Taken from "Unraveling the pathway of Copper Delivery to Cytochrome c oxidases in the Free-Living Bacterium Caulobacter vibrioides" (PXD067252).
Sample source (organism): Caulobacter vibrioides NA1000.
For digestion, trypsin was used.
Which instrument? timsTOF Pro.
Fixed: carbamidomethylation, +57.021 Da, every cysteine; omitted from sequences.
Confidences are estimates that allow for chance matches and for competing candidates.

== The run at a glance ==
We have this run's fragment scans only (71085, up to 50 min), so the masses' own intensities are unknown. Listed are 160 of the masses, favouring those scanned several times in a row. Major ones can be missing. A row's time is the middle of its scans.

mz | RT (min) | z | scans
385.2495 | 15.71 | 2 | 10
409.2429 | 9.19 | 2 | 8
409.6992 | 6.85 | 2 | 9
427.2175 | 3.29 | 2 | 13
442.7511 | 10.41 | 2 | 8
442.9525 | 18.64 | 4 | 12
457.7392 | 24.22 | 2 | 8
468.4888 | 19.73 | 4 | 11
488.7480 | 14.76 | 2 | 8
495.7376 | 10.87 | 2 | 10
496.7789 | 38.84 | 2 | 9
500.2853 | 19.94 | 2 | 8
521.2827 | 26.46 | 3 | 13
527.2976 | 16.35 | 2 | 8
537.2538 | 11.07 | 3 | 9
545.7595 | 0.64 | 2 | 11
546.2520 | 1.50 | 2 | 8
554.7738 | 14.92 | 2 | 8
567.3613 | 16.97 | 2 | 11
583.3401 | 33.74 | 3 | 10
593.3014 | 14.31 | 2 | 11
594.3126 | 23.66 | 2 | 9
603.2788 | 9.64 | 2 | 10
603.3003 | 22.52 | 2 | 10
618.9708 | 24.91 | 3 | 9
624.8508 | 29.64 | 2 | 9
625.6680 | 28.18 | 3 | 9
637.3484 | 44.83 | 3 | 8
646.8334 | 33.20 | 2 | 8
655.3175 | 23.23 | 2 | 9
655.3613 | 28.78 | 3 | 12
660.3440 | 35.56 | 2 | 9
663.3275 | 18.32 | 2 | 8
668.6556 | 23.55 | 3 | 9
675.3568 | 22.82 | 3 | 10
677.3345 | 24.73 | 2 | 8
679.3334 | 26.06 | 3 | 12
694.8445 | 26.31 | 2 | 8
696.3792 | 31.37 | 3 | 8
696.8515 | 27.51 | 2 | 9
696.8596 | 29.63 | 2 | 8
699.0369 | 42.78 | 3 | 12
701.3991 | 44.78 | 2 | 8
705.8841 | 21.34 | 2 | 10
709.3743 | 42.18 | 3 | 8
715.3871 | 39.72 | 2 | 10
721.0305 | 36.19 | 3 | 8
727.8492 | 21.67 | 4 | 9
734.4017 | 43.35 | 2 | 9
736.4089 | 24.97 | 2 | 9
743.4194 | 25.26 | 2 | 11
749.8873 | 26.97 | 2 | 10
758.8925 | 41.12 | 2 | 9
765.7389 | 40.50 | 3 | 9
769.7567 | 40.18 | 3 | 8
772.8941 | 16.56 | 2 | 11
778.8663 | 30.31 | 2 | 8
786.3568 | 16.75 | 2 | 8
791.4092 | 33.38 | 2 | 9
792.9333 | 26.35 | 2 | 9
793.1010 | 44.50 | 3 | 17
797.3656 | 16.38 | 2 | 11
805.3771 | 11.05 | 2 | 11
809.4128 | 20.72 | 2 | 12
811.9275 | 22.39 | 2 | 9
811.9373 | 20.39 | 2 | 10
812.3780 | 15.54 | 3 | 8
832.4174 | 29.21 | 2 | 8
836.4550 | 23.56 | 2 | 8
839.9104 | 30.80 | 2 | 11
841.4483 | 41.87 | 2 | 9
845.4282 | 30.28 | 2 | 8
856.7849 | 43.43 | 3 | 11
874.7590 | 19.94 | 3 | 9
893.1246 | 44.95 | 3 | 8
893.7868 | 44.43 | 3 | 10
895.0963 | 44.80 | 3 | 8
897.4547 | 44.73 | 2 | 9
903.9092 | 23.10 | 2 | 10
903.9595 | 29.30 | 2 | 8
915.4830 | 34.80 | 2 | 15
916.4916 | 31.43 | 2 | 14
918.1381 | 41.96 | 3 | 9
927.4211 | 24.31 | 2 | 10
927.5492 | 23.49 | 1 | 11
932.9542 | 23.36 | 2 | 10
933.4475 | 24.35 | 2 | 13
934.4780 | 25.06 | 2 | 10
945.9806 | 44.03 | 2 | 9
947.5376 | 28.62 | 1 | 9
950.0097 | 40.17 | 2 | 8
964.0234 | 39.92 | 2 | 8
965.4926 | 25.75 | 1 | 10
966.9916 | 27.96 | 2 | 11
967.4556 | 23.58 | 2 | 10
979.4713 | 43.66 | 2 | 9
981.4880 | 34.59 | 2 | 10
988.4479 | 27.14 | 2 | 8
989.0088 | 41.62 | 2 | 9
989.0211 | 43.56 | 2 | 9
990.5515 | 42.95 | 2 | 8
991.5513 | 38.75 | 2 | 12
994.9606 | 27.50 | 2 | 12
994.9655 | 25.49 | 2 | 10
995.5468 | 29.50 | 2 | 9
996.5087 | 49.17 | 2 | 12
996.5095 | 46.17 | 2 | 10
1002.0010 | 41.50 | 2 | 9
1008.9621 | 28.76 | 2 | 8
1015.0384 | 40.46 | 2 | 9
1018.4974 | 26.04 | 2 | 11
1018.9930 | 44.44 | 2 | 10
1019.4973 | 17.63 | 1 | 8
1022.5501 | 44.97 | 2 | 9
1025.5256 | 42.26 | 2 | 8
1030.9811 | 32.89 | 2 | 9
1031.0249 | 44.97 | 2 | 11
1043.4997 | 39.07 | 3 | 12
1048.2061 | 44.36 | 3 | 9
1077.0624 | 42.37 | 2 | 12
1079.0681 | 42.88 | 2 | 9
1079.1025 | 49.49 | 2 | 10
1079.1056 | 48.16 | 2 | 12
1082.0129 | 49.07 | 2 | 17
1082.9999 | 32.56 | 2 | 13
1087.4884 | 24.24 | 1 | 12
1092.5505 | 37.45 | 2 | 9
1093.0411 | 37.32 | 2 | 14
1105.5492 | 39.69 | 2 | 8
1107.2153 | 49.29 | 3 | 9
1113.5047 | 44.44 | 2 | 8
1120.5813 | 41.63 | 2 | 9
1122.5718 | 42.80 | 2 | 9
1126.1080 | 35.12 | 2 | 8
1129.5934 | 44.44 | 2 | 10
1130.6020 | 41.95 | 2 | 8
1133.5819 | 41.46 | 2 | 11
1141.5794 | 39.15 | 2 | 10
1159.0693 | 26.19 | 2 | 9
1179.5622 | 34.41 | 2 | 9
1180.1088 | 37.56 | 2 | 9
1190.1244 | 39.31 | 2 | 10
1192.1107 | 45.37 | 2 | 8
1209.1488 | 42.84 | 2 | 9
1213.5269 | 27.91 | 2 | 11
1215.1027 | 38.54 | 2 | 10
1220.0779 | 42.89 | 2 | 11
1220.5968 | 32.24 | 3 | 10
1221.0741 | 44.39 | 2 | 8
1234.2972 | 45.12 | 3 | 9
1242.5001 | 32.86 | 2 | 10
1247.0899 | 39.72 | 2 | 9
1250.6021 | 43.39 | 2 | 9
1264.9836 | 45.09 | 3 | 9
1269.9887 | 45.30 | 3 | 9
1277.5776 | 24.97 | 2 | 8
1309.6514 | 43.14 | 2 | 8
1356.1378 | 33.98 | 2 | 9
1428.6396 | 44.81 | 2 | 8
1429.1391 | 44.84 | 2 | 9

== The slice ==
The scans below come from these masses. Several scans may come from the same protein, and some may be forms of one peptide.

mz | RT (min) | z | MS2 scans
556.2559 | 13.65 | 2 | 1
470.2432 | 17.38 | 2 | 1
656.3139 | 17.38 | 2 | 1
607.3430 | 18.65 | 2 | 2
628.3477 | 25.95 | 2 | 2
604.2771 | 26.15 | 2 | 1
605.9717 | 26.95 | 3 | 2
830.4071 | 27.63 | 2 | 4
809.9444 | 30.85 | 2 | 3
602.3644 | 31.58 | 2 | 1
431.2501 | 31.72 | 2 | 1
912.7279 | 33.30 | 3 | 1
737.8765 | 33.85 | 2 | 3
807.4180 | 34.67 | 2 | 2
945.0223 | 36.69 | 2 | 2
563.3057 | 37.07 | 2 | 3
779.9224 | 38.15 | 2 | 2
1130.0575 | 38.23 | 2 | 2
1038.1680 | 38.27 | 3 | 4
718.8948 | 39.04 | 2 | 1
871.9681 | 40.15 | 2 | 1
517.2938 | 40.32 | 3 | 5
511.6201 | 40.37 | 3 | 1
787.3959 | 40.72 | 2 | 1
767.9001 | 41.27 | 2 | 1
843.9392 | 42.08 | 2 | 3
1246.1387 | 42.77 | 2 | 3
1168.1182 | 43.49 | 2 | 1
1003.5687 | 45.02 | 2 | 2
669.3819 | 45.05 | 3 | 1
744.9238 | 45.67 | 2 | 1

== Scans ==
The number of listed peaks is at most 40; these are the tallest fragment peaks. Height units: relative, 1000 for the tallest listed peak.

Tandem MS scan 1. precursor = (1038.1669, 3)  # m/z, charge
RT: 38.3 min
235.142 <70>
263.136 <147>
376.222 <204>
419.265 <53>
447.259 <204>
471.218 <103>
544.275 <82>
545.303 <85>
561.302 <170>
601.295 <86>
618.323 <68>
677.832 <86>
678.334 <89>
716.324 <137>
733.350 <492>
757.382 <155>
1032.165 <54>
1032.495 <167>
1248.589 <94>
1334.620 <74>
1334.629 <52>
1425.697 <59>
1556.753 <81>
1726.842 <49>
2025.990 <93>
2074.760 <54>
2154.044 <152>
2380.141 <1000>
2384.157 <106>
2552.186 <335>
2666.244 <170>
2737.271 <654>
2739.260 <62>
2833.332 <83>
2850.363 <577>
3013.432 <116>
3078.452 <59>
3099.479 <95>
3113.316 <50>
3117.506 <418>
Best candidate: VYLANGDPEGAAEVVAMAPADAKDPDLDAAR
Reliability: 99%
Fragment annotation:
2380.141,y24
2737.271,y28
2850.363,y29
733.350,b7
2552.186,y26
447.259,b4
376.222,b3
2666.244,y27
561.302,b5
1032.495,precursor-NH3³⁺
757.382,y7
2154.044,y22
263.136,b2
716.324,b7-NH3
3013.432,y30
2025.990,y20
678.334,y13²⁺ isotope
601.295,b6-NH3
677.832,y13²⁺
545.303,y5
2833.332,y29-NH3
544.275,b5-NH3
1556.753,b16
235.142,a2
618.323,b6
1425.697,y14
1032.165,precursor-H2O³⁺
419.265,a4
1726.842,y17

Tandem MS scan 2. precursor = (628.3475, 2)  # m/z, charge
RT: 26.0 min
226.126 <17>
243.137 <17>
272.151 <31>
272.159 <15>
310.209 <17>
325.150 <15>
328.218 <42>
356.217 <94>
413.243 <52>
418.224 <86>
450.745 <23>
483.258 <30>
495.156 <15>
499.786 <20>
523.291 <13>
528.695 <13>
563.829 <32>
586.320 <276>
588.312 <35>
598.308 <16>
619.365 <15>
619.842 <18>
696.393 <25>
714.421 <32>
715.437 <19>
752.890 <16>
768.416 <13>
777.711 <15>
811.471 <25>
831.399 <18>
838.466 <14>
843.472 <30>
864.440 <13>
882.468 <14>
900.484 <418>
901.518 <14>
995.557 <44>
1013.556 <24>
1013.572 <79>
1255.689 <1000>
Best candidate: (+42.01)-SLIGEKPAPSSK
Reliability: 99%
Fragment annotation:
1255.689,precursor
900.484,y9
586.320,y6
356.217,b3
418.224,y4
413.243,b4
995.557,y10-H2O
328.218,a3
563.829,y11²⁺
714.421,y7
843.472,y8
696.393,y7-H2O
1013.556,y10
450.745,y9²⁺
619.842,precursor-NH3²⁺
243.137,b2
882.468,y9-H2O
838.466,b8

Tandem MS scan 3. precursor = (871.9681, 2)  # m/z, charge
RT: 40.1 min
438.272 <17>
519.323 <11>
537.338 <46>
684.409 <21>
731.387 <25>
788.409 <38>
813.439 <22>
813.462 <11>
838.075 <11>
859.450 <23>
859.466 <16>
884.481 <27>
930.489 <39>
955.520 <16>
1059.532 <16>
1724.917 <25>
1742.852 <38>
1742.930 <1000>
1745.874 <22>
Best candidate: QLLT(-18.01)VFEAAGPTSEVAK
Reliability: 35%
Fragment annotation:
1742.930,precursor
537.338,b5
930.489,y10
788.409,y8
884.481,b8
731.387,y7
859.450,y9
684.409,b6
438.272,b4
955.520,b9
1059.532,y11
813.462,b7
519.323,b5-H2O

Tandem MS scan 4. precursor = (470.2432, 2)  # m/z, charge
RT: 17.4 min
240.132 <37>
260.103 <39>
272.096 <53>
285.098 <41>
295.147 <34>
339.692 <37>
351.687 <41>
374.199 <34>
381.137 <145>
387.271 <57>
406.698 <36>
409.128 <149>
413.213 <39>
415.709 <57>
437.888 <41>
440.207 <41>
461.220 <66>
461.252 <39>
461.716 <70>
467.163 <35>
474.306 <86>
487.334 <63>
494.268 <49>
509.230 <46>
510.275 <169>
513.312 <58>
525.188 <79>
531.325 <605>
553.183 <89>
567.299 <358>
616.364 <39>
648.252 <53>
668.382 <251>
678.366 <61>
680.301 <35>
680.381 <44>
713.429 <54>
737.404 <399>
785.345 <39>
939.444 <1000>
Best candidate: AMGLGPTHR
Reliability: 99%
Fragment annotation:
737.404,y7
567.299,y5
510.275,y4
680.381,y6
260.103,b3
295.147,y2-NH3

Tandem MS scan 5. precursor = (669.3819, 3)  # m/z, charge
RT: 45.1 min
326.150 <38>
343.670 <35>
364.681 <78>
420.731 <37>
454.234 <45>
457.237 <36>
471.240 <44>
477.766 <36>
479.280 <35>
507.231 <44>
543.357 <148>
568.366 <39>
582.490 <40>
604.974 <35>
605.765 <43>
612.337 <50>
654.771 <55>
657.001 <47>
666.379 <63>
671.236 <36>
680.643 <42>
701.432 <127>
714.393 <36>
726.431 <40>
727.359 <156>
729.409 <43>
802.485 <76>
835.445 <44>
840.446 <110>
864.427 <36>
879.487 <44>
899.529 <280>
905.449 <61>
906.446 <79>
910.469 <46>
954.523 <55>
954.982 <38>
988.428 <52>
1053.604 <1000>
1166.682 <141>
Best candidate: VEAGQIELLPGPTSAAALLR
Reliability: 90%
Fragment annotation:
1053.604,y11
899.529,y9
727.359,b7
543.357,y5
1166.682,y12
701.432,y7
840.446,b8
802.485,y8

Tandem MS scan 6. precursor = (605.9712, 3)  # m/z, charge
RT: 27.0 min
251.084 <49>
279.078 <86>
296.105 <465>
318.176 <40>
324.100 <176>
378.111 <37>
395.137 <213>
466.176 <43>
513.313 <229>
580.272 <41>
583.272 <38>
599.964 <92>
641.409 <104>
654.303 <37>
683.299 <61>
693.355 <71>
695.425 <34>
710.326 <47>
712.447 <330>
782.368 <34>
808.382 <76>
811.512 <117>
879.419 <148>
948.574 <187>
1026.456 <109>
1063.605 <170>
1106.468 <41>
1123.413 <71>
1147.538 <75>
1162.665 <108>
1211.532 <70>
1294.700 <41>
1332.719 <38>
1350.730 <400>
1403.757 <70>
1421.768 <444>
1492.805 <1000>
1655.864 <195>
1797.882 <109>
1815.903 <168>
Best candidate: CYAAGMVDHVAKPIQR
Reliability: 99%
Fragment annotation:
1492.805,y14
296.105,a2
1421.768,y13
1350.730,y12
712.447,y6
513.313,y4
395.137,b3
1655.864,y15
948.574,y8
324.100,b2
1063.605,y9
1815.903,precursor
811.512,y7
1162.665,y10
641.409,y5
599.964,precursor-H2O³⁺
1403.757,y13-H2O
466.176,b4
1332.719,y12-H2O
695.425,y6-NH3

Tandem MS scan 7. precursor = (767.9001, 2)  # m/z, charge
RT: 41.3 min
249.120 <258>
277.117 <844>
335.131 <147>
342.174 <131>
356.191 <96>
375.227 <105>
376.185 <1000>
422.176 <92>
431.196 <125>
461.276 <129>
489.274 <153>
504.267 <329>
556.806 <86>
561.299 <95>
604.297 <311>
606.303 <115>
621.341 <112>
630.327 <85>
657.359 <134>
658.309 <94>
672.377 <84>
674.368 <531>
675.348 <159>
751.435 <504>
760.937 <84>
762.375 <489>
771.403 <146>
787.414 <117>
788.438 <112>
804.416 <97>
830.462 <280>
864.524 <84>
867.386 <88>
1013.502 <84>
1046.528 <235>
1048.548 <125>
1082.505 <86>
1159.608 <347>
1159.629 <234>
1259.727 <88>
Best candidate: FEVLDTGVGIELDK
Reliability: 99%
Fragment annotation:
376.185,b3
277.117,b2
674.368,y6
762.375,b7
504.267,y4
604.297,b5
830.462,y8
249.120,a2
1046.528,y10
1159.629,y11
489.274,b4
461.276,a4
621.341,y12-NH3²⁺
375.227,y3

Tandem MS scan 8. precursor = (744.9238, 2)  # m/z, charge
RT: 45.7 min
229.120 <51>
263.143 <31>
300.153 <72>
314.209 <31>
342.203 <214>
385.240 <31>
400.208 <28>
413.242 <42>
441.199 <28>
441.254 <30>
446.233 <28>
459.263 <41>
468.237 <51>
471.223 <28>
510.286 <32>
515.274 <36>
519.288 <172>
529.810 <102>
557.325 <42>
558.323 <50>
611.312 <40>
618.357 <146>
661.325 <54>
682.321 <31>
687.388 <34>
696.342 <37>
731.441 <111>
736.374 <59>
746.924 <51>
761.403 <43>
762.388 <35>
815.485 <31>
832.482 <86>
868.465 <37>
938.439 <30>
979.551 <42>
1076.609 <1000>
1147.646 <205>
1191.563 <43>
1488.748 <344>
Best candidate: IDLAPFTLVAATTR
Reliability: 99%
Fragment annotation:
1076.609,y10
342.203,b3
1147.646,y11
519.288,y5
618.357,y6
731.441,y7
529.810,y10-H2O²⁺
832.482,y8
300.153,internal-DLA
229.120,b2
413.242,b4
979.551,y9
459.263,internal-PFTL
510.286,b5
314.209,a3

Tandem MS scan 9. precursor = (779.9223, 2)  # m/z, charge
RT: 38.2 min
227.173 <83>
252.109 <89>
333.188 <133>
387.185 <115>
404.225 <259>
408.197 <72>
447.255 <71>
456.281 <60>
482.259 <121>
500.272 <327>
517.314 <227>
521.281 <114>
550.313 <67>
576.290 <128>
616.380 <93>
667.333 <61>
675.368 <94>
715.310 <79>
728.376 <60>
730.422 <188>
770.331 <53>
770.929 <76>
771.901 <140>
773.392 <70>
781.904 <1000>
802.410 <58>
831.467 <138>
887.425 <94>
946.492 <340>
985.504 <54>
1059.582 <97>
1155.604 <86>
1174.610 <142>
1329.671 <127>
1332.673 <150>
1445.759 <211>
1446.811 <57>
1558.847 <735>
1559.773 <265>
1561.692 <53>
Best candidate: ILGTDIDTNVLATGR
Reliability: 99%
Fragment annotation:
1558.847,precursor
946.492,y9
500.272,b5
404.225,y4
517.314,y5
1445.759,y14
730.422,y7
1332.673,y13
1174.610,y11
831.467,y8
333.188,y3
482.259,b5-H2O
387.185,internal-LGTD
521.281,y10-H2O²⁺
1059.582,y10
616.380,y6
1155.604,b11
227.173,b2
770.929,precursor-H2O²⁺
728.376,b7

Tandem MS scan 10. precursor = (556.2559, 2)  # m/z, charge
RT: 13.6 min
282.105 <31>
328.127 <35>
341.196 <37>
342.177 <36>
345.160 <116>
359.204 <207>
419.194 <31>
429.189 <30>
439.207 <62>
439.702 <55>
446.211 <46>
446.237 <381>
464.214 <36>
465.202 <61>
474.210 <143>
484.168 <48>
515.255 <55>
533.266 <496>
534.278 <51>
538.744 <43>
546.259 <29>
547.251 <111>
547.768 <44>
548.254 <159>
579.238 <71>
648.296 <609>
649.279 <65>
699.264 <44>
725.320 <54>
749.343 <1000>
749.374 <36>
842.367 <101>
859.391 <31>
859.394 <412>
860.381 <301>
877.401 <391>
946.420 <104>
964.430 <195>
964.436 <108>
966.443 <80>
Best candidate: FSQTDSSPSR
Reliability: 99%
Fragment annotation:
749.343,y7
648.296,y6
533.266,y5
877.401,y8
446.237,y4
860.381,y8-NH3
359.204,y3
964.430,y9
474.210,y9-NH3²⁺
345.160,b3-H2O
547.251,precursor-H2O²⁺
946.420,y9-H2O
579.238,b5
439.207,y8²⁺
515.255,y5-H2O
341.196,y3-H2O
342.177,y3-NH3
464.214,b4
859.391,y8-H2O

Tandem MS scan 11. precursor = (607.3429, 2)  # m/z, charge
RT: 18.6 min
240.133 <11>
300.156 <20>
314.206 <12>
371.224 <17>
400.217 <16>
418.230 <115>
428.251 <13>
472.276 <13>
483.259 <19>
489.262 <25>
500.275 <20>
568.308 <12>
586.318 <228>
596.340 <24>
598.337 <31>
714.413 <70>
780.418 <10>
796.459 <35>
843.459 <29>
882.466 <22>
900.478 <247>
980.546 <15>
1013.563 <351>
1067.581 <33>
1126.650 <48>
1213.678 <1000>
Compared with scan 2, this peptide measures about 42.01 Da lighter. Recurring here: that scan's y4, y6, y7, y8, y9 and y10. Shifted by that mass: that scan's b3 to 314.206, b4 to 371.224, b8 to 796.459.
Best candidate: SLIGEKPAPSSK
Reliability: 99%
Fragment annotation:
1213.678,precursor
1013.563,y10
900.478,y9
586.318,y6
418.230,y4
714.413,y7
1126.650,y11
796.459,b8
1067.581,b11
598.337,precursor-H2O²⁺
843.459,y8
489.262,y5
882.466,y9-H2O
500.275,b5
300.156,internal-IGE
371.224,b4
400.217,y4-H2O
980.546,b10
472.276,a5
428.251,internal-IGEK
314.206,b3
568.308,y6-H2O

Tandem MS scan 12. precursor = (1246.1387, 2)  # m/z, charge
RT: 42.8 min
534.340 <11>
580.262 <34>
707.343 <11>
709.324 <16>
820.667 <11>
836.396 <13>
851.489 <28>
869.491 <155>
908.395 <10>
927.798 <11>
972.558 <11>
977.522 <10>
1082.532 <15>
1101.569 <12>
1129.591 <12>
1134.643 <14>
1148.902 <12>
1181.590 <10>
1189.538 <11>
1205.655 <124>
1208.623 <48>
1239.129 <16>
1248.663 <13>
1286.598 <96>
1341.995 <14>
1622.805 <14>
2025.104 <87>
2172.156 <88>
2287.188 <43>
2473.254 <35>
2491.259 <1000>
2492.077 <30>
Best candidate: AYLHLGLTPPAAPPGQAQGALFDEG
Reliability: 90%
Fragment annotation:
2491.259,precursor
869.491,b8
1205.655,b12
1286.598,y13
2172.156,b22
2025.104,b21
1208.623,b24²⁺
2287.188,b23
580.262,y5
851.489,b8-H2O
1622.805,y17
1134.643,b11
1189.538,y12

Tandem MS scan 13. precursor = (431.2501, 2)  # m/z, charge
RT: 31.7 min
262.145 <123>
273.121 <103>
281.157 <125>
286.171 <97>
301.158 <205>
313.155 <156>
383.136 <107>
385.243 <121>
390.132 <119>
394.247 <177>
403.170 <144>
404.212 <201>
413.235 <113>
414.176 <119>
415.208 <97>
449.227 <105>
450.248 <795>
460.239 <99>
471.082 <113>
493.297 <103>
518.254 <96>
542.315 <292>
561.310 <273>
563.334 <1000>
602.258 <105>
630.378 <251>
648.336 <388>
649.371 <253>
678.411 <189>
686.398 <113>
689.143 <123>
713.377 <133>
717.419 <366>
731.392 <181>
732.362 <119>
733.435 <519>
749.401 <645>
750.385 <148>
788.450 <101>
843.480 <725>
Best candidate: QGLLFQR
Reliability: 90%
Fragment annotation:
563.334,y4
450.248,y3
733.435,y6
394.247,b4-H2O
281.157,b3-H2O

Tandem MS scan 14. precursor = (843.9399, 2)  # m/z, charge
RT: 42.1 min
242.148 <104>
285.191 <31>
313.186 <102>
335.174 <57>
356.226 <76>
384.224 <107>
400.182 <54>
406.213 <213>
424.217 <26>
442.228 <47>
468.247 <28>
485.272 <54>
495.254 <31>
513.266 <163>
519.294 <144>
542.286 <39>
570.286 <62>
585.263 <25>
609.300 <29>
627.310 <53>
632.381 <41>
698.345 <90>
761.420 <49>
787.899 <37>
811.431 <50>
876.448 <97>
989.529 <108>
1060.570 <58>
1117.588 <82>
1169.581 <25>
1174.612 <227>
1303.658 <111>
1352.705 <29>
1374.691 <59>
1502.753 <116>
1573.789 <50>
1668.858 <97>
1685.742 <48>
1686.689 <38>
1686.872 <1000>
Best candidate: LAGAAEGGALDEIIAMGK
Reliability: 99%
Fragment annotation:
1686.872,precursor
1174.612,y12
406.213,y4
513.266,b6
519.294,y5
1502.753,y16
1303.658,y13
989.529,y9
384.224,b5
242.148,b3
313.186,b4
876.448,y8
698.345,b9
1117.588,y11
356.226,a5
570.286,b7
1374.691,y14
1060.570,y10
335.174,y3
485.272,a6
627.310,b8
1573.789,y17
811.431,b10
761.420,y7
632.381,y6
495.254,b6-H2O
285.191,a4
1352.705,b15
609.300,b8-H2O

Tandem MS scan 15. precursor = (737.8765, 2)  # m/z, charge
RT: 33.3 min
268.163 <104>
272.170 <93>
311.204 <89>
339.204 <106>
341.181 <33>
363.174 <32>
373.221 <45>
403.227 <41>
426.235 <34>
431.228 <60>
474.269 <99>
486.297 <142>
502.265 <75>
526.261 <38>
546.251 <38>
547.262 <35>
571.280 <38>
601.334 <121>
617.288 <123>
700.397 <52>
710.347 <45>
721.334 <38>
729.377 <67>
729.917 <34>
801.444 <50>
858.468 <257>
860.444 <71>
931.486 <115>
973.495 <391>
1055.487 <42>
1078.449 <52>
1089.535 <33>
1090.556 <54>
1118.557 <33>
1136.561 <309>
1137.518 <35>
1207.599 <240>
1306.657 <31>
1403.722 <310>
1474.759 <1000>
Best candidate: APVAYDGTVDLTPR
Reliability: 99%
Fragment annotation:
1474.759,precursor
973.495,y9
1403.722,y13
1136.561,y10
858.468,y8
1207.599,y11
486.297,y4
617.288,b6
601.334,y5
339.204,b4
268.163,b3
474.269,a5
272.170,y2
502.265,b5
729.377,precursor-NH3²⁺
431.228,internal-PVAY
700.397,y6
801.444,y7
373.221,y3
546.251,internal-PVAYD
1118.557,y10-H2O
1306.657,y12

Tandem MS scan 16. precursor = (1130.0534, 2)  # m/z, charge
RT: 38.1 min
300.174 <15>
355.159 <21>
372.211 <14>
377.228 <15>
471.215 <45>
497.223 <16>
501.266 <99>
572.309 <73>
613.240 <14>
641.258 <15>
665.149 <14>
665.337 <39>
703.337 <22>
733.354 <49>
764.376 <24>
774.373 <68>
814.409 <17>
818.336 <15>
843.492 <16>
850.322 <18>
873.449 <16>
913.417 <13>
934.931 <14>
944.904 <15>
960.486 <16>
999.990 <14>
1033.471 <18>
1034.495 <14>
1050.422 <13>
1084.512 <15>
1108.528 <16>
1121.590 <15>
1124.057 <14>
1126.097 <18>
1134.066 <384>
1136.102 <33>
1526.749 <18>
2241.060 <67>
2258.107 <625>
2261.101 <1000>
Against scan 1, this peptide measures about 853.39 Da lighter. Recurring here: scan 1's b7. Shifted by that mass: that scan's y14 to 572.309 (y6 here), y17 to 873.449 (y9 here), y24 to 1526.749 (y16 here).
Best candidate: VYLANGDPEGAAEVVAMAPADAK
Reliability: 90%
Fragment annotation:
501.266,y5
572.309,y6
774.373,y8
733.354,b7
703.337,y7
1526.749,y16
873.449,y9

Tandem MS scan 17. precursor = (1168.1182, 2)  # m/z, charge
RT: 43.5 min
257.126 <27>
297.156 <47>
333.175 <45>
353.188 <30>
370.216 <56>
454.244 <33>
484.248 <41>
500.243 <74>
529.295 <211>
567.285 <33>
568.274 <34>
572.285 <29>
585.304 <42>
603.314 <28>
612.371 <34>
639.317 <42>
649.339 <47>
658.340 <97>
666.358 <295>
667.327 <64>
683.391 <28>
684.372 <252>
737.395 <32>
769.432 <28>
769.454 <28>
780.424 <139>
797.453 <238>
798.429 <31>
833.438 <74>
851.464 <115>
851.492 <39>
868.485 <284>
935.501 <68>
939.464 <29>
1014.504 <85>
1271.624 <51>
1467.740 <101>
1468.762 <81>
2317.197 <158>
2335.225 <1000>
Best candidate: AANLNTVLAPVAWEQVEPVEGK
Reliability: 99%
Fragment annotation:
2335.225,precursor
666.358,b7-H2O
868.485,b9
684.372,b7
797.453,b8
529.295,y5
780.424,b8-NH3
851.464,b9-NH3
1467.740,y13
658.340,y6
1014.504,y9
370.216,b4
1271.624,y11
333.175,y3
585.304,b6
484.248,b5
568.274,b6-NH3
567.285,b6-H2O
454.244,internal-PVAW
353.188,b4-NH3
769.454,a8
257.126,b3

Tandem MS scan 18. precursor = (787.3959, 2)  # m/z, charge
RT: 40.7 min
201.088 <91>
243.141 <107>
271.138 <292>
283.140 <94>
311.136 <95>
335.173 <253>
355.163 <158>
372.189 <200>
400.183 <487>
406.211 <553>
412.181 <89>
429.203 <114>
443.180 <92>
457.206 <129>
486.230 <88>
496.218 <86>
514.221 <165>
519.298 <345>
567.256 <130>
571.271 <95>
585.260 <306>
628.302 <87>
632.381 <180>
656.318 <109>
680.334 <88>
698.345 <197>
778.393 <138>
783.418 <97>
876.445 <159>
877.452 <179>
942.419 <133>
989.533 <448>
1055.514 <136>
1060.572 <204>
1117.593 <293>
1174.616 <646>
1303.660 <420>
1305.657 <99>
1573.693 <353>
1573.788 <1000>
Relative to scan 14, this peptide measures about 113.09 Da lighter. The peaks in common include that scan's y5, y6, y8, y9, y10, y11, y12 and y13. Moved by the same mass: scan 14's b5 to 271.138 (b4 here), b6 to 400.183 (b5 here), b7 to 457.206 (b6 here), b8 to 514.221 (b7 here), b9 to 585.260 (b8 here).
Best candidate: AGAAEGGALDEIIAMGK
Reliability: 99%
Fragment annotation:
1573.788,precursor
1174.616,y12
406.211,y4
400.183,b5
989.533,y9
1303.660,y13
519.298,y5
585.260,b8
1117.593,y11
271.138,b4
335.173,y3
1060.572,y10
372.189,a5
698.345,b9
632.381,y6
514.221,b7
876.445,y8
778.393,precursor-H2O²⁺
1055.514,b12
942.419,b11
567.256,b8-H2O
457.206,b6
201.088,internal-AE
486.230,a7
680.334,b9-H2O
496.218,b7-H2O

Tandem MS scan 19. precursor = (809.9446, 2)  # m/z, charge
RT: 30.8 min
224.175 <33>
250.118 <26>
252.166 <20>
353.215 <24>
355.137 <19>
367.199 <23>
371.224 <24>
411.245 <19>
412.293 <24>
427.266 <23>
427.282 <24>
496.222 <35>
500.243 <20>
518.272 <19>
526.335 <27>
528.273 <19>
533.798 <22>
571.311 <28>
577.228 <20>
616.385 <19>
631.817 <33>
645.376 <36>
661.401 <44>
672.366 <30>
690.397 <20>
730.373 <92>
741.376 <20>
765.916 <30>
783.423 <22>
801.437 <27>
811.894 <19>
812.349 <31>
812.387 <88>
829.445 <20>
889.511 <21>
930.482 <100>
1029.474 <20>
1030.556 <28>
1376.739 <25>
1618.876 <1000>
Best candidate: AKLNYVTVGSNDLPK
Reliability: 90%
Fragment annotation:
1618.876,precursor
930.482,y9
730.373,y7
631.817,b12²⁺
672.366,b6-NH3
765.916,y14-NH3²⁺
801.437,precursor-NH3²⁺
427.266,b4
889.511,b8
829.445,y8

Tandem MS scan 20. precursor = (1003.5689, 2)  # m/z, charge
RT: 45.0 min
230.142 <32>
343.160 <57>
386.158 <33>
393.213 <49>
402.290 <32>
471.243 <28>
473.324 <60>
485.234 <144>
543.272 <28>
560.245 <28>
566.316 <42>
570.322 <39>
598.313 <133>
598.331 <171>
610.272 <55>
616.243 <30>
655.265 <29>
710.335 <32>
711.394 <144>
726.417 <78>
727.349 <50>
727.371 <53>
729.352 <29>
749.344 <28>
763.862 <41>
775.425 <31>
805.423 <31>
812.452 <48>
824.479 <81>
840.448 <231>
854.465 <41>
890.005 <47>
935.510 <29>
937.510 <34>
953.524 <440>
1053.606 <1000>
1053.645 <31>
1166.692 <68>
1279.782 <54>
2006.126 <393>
The same neutral mass as scan 5, at another charge and at about the same time. Shared peaks include that scan's b7, b8, y11 and y12.
Best candidate: VEAGQIELLPGPTSAAALLR
Reliability: 90%
Fragment annotation:
1053.606,y11
953.524,b9
2006.126,precursor
840.448,b8
485.234,b5
598.313,b6
1166.692,y12
343.160,internal-GPTS
1279.782,y13
727.371,b7
812.452,a8
570.322,a6
710.335,b7-NH3
935.510,b9-H2O

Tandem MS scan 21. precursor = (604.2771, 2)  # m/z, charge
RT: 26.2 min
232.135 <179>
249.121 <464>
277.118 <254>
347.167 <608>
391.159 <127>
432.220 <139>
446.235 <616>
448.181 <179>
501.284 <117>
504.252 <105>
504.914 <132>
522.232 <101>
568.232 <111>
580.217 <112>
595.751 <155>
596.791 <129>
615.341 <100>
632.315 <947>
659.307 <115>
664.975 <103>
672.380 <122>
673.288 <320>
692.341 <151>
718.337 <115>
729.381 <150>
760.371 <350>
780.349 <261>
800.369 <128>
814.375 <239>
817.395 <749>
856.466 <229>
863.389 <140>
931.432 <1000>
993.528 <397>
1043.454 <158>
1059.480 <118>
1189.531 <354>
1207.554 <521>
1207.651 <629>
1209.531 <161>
Best candidate: FENGQWVDGR
Reliability: 99%
Fragment annotation:
931.432,y8
632.315,y5
817.395,y7
446.235,y4
347.167,y3
1207.554,precursor
249.121,a2
760.371,y6
277.118,b2
448.181,b4
1043.454,y9-NH3
800.369,y7-NH3
391.159,b3
522.232,y9-NH3²⁺

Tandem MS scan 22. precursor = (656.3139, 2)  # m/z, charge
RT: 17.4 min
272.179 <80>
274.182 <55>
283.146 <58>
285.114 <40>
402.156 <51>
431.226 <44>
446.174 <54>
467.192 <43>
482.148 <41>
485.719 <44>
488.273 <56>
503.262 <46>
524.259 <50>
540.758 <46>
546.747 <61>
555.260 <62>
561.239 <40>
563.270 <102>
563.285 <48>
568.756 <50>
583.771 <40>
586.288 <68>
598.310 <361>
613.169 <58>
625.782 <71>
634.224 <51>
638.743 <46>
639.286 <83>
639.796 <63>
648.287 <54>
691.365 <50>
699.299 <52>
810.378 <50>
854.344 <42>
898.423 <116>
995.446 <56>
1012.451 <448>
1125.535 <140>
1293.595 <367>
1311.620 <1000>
Best candidate: WLNGDQTHQGR
Reliability: 90%
Fragment annotation:
1311.620,precursor
1012.451,y9
598.310,y5
1125.535,y10
563.270,y10²⁺
272.179,a2

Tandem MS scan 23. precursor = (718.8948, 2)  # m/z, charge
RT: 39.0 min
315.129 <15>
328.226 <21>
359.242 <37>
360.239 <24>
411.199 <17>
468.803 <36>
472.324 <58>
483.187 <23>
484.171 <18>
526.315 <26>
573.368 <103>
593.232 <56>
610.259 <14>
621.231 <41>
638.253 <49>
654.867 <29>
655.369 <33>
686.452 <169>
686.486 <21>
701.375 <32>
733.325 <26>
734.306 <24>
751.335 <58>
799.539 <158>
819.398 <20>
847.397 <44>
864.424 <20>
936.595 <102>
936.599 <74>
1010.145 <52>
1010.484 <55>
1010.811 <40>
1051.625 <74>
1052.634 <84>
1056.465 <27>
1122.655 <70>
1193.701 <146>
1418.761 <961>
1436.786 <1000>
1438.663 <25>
Best candidate: QDAADHLLTIIAR
Reliability: 99%
Fragment annotation:
1436.786,precursor
686.452,y6
799.539,y7
1193.701,y11
573.368,y5
1052.634,y9 isotope
1051.625,y9
936.599,y8
1122.655,y10
751.335,b7
472.324,y4
638.253,b6
847.397,b8-NH3
621.231,b6-NH3
359.242,y3
468.803,y8²⁺
655.369,y12²⁺ isotope
654.867,y12²⁺
733.325,b7-H2O
526.315,y9²⁺
734.306,b7-NH3
483.187,b5-H2O
864.424,b8
484.171,b5-NH3
315.129,b3
610.259,a6

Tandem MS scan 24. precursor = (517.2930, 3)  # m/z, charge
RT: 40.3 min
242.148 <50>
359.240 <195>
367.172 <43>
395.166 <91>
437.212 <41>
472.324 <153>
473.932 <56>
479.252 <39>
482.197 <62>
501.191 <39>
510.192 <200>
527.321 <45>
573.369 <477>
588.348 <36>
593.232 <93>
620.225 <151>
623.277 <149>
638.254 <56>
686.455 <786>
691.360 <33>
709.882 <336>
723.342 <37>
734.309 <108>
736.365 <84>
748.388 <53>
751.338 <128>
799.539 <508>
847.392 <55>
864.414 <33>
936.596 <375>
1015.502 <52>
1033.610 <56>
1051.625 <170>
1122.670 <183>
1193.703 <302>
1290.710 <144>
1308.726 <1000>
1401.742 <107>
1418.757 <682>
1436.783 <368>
Relative to scan 23, the neutral mass is about 113.08 Da heavier. Shared peaks include scan 23's y4, y5, y6, y7, y8, y9, y10 and y11. Shifted by that mass: that scan's b6 to 751.338 (b7 here), b7 to 864.414 (b8 here).
Best candidate: LQDAADHLLTIIAR
Reliability: 99%
Fragment annotation:
1308.726,y12
686.455,y6
799.539,y7
573.369,y5
936.596,y8
1436.783,y13
1193.703,y11
359.240,y3
1122.670,y10
1051.625,y9
472.324,y4
1290.710,y12-H2O
751.338,b7
734.309,b7-NH3
395.166,internal-AADH
1033.610,y9-H2O
847.392,b8-NH3
242.148,b2
437.212,internal-ADHL
723.342,a7
588.348,y11-H2O²⁺
864.414,b8

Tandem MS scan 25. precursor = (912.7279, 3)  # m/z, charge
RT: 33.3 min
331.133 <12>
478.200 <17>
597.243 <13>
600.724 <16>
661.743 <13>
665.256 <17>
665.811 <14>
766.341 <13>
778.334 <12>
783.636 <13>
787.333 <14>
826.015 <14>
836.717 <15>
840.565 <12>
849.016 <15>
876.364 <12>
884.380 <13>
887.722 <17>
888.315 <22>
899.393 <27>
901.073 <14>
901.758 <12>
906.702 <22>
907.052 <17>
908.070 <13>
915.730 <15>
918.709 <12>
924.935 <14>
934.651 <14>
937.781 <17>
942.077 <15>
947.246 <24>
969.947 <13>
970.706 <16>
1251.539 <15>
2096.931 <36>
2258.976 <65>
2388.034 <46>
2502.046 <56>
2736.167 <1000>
Best candidate: SFNEYCSFVASDKGHDESQEMLR
Reliability: 60%
Fragment annotation:
2736.167,precursor
2258.976,y19
2502.046,y21
2388.034,y20
888.315,b7
478.200,b4
907.052,precursor-NH3³⁺
1251.539,y21²⁺
924.935,y16²⁺
766.341,y13²⁺
331.133,b3-H2O

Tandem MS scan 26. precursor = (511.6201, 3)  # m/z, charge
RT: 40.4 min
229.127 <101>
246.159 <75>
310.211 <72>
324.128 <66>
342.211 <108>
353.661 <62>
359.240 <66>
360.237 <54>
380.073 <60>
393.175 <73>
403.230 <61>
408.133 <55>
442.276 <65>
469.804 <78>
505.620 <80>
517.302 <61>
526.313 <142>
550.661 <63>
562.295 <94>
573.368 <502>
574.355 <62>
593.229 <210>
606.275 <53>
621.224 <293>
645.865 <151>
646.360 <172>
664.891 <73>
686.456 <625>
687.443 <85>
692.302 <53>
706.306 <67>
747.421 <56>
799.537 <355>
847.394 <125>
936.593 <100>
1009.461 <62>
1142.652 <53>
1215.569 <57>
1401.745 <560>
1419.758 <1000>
Best candidate: LQ(-17.03)DAADHLLTIIAR
Reliability: 40%
Fragment annotation:
1419.758,y13
686.456,y6
1401.745,y13-H2O
573.368,y5
799.537,y7
646.360,y12-NH3²⁺
645.865,y12-H2O²⁺
526.313,y9²⁺
847.394,b8
342.211,y3-NH3
229.127,y2-NH3
936.593,y8
505.620,precursor-H2O³⁺
246.159,y2
393.175,b4-H2O
324.128,internal-ADH
359.240,y3
517.302,y9-H2O²⁺

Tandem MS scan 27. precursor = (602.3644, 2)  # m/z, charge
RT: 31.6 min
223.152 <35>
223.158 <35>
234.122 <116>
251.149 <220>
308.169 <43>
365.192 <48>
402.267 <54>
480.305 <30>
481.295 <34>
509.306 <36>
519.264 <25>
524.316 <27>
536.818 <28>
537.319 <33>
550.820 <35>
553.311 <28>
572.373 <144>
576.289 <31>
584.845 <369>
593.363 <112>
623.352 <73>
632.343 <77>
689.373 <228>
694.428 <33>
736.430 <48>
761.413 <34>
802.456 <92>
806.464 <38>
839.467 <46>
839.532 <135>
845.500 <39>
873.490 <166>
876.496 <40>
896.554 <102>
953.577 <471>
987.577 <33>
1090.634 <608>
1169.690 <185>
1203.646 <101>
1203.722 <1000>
Best candidate: LHGGPGLGLAIAK
Reliability: 99%
Fragment annotation:
1203.722,precursor
1090.634,y12
953.577,y11
689.373,b8
251.149,b2
873.490,b10
572.373,y6
839.532,y9
593.363,precursor-H2O²⁺
896.554,y10
802.456,b9
632.343,b7
402.267,y4
365.192,b4
308.169,b3
845.500,a10
509.306,internal-PGLGLA
223.158,a2
519.264,b6

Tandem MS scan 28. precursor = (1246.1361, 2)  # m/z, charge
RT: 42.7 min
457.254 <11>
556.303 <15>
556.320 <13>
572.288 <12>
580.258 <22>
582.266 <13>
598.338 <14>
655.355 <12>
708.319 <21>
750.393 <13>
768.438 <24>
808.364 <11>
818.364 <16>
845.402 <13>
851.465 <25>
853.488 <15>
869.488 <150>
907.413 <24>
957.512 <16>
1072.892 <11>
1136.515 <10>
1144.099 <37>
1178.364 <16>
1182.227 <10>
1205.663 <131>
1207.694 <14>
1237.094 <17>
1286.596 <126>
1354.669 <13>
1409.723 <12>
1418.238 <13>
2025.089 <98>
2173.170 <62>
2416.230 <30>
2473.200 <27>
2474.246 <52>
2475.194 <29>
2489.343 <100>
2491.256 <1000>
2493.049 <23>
The same precursor as scan 12 and at about the same time. Recurring here: that scan's b8, b12, b21, y5 and y13.
Best candidate: AYLHLGLTPPAAPPGQAQGALFDEG
Reliability: 90%
Fragment annotation:
2491.256,precursor
869.488,b8
1205.663,b12
1286.596,y13
2025.089,b21
1144.099,b23²⁺
2416.230,b24
768.438,b7
907.413,y9
580.258,y5
708.319,y7
818.364,y8-H2O
598.338,b5
655.355,b6

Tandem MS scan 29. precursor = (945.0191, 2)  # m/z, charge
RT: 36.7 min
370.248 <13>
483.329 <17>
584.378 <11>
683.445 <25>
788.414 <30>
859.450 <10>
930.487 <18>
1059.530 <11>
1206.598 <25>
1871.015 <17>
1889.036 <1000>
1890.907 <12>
Best candidate: KQLLTVFEAAGPTSEVAK
Reliability: 90%
Fragment annotation:
1889.036,precursor
788.414,y8
1206.598,y12
683.445,b6
930.487,y10
483.329,b4
370.248,b3
1059.530,y11
584.378,b5
859.450,y9

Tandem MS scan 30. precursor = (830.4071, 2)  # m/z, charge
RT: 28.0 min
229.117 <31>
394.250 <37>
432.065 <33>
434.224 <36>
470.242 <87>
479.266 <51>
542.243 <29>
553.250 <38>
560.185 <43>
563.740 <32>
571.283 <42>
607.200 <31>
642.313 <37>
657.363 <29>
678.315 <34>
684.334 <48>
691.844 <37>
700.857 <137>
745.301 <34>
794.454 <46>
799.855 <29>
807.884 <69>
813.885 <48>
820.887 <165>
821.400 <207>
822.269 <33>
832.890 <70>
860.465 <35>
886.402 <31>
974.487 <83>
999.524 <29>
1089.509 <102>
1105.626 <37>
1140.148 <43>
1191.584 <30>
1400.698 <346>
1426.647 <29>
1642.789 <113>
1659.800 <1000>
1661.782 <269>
Best candidate: MGAPLTDDGADEIAKR
Reliability: 90%
Fragment annotation:
1659.800,precursor
1400.698,y13
821.400,precursor-H2O²⁺
700.857,y13²⁺
1089.509,y10
470.242,b5
974.487,y9
571.283,b6
691.844,y13-H2O²⁺
542.243,internal-PLTDD

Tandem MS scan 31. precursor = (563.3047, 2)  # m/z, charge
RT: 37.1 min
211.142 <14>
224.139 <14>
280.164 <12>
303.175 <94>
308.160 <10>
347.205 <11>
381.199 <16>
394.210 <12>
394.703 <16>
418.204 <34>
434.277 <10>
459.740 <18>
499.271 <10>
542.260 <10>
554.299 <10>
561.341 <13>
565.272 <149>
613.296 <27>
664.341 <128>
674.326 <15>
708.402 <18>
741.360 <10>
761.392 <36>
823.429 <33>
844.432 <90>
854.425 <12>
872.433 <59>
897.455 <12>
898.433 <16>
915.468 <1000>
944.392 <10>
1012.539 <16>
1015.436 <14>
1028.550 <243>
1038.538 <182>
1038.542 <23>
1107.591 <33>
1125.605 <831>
Best candidate: no peptide assigned

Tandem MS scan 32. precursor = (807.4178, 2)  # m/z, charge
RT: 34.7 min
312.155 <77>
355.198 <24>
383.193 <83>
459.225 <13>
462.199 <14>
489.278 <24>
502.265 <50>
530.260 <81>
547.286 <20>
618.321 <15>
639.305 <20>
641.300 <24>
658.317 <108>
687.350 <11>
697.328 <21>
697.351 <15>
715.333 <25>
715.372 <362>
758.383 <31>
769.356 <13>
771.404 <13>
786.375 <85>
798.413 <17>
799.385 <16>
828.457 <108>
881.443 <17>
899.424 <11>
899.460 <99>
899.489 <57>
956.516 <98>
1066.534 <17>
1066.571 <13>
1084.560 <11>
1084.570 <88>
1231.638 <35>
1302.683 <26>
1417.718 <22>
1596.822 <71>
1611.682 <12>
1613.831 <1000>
Best candidate: PVDAFQGALPESQVR
Reliability: 99%
Fragment annotation:
1613.831,precursor
715.372,y6
828.457,y7
658.317,b6
899.460,b9
956.516,y9
1084.570,y10
786.375,b8
383.193,b4
530.260,b5
312.155,b3
899.489,y8
502.265,a5
1231.638,y11
758.383,a8
1302.683,y12
715.333,b7
641.300,b6-NH3
355.198,a4
489.278,y4
1417.718,y13
697.328,b7-H2O
798.413,precursor-H2O²⁺
881.443,b9-H2O
618.321,y5
462.199,internal-DAFQ
1066.571,y10-H2O
769.356,b8-NH3
687.350,a7

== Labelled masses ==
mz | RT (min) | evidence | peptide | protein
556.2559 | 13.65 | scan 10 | FSQTDSSPSR | histidine kinase (A0A0H3CBC1)
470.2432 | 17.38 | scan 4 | AMGLGPTHR | Bacteriophage P4 integrase (A0A0H3C4S6)
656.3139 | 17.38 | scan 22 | WLNGDQTHQGR | Beta-galactosidase (A0A0H3CBS5)
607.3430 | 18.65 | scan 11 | SLIGEKPAPSSK | Thioredoxin (A0A0H3C5Z7)
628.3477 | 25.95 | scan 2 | (+42.01)-SLIGEKPAPSSK | Thioredoxin (A0A0H3C5Z7)
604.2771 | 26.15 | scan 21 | FENGQWVDGR | Beta-galactosidase (A0A0H3CBS5)
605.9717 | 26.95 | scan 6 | CYAAGMVDHVAKPIQR | histidine kinase (A0A0H3CBC1)
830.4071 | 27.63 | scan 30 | MGAPLTDDGADEIAKR | ruvB
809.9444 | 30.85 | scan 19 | AKLNYVTVGSNDLPK | Glyoxalase family protein (A0A0H3C5B2)
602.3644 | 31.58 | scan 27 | LHGGPGLGLAIAK | histidine kinase (A0A0H3CBC1)
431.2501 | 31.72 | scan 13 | QGLLFQR | histidine kinase (A0A0H3CBC1)
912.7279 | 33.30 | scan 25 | SFNEYCSFVASDKGHDESQEMLR (uncertain) | Chemotaxis protein methyltransferase (A0A0H3C6W0), if the peptide is right
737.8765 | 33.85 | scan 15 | APVAYDGTVDLTPR | Beta-galactosidase (A0A0H3CBS5)
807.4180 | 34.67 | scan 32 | PVDAFQGALPESQVR | Thioredoxin (A0A0H3C5Z7)
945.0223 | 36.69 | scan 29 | KQLLTVFEAAGPTSEVAK | Thioredoxin (A0A0H3C5Z7)
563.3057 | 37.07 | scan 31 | unknown | -
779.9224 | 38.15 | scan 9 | ILGTDIDTNVLATGR | Chemotaxis protein methyltransferase (A0A0H3C6W0)
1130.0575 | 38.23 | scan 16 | VYLANGDPEGAAEVVAMAPADAK | Thioredoxin (A0A0H3C5Z7)
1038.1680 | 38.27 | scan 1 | VYLANGDPEGAAEVVAMAPADAKDPDLDAAR | Thioredoxin (A0A0H3C5Z7)
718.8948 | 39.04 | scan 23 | QDAADHLLTIIAR | Thioredoxin (A0A0H3C5Z7)
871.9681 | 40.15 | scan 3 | QLLT(-18.01)VFEAAGPTSEVAK (only a guess) | Thioredoxin (A0A0H3C5Z7), if the peptide is right
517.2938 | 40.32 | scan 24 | LQDAADHLLTIIAR | Thioredoxin (A0A0H3C5Z7)
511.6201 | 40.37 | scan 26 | LQ(-17.03)DAADHLLTIIAR (only a guess) | Thioredoxin (A0A0H3C5Z7), if the peptide is right
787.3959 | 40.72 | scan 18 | AGAAEGGALDEIIAMGK | Thioredoxin (A0A0H3C5Z7)
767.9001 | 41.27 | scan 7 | FEVLDTGVGIELDK | histidine kinase (A0A0H3CBC1)
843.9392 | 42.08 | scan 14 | LAGAAEGGALDEIIAMGK | Thioredoxin (A0A0H3C5Z7)
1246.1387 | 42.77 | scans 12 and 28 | AYLHLGLTPPAAPPGQAQGALFDEG | ruvB
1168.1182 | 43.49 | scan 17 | AANLNTVLAPVAWEQVEPVEGK | Beta-galactosidase (A0A0H3CBS5)
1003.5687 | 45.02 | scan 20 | VEAGQIELLPGPTSAAALLR | histidine kinase (A0A0H3CBC1)
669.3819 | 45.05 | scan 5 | VEAGQIELLPGPTSAAALLR | histidine kinase (A0A0H3CBC1)
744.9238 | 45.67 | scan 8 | IDLAPFTLVAATTR | ruvB

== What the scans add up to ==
- Scans 1, 2, 11, 14, 16, 18, 23, 24, 29 and 32: 9 peptides of Thioredoxin (CCNA_00109, A0A0H3C5Z7). These scans cover residues 2-13, 101-115, 121-138, 173-203, 246-259 and 270-287 of its 299 residues. Scans 3 and 26 may belong here too.
- Scans 5, 6, 7, 10, 13, 20 and 27: 6 peptides of histidine kinase (CCNA_02715, A0A0H3CBC1). These scans cover residues 382-401, 474-517 and 657-672 of its 693 residues.
- Scans 8, 12, 28 and 30: 3 peptides of Holliday junction branch migration complex subunit RuvB (ruvB, B8H454). These scans cover residues 148-161, 198-213 and 322-346 of its 346 residues.
- Scans 15, 17, 21 and 22: 4 peptides of Beta-galactosidase (CCNA_02891, A0A0H3CBS5). These scans cover residues 170-191, 507-520 and 588-608 of its 628 residues.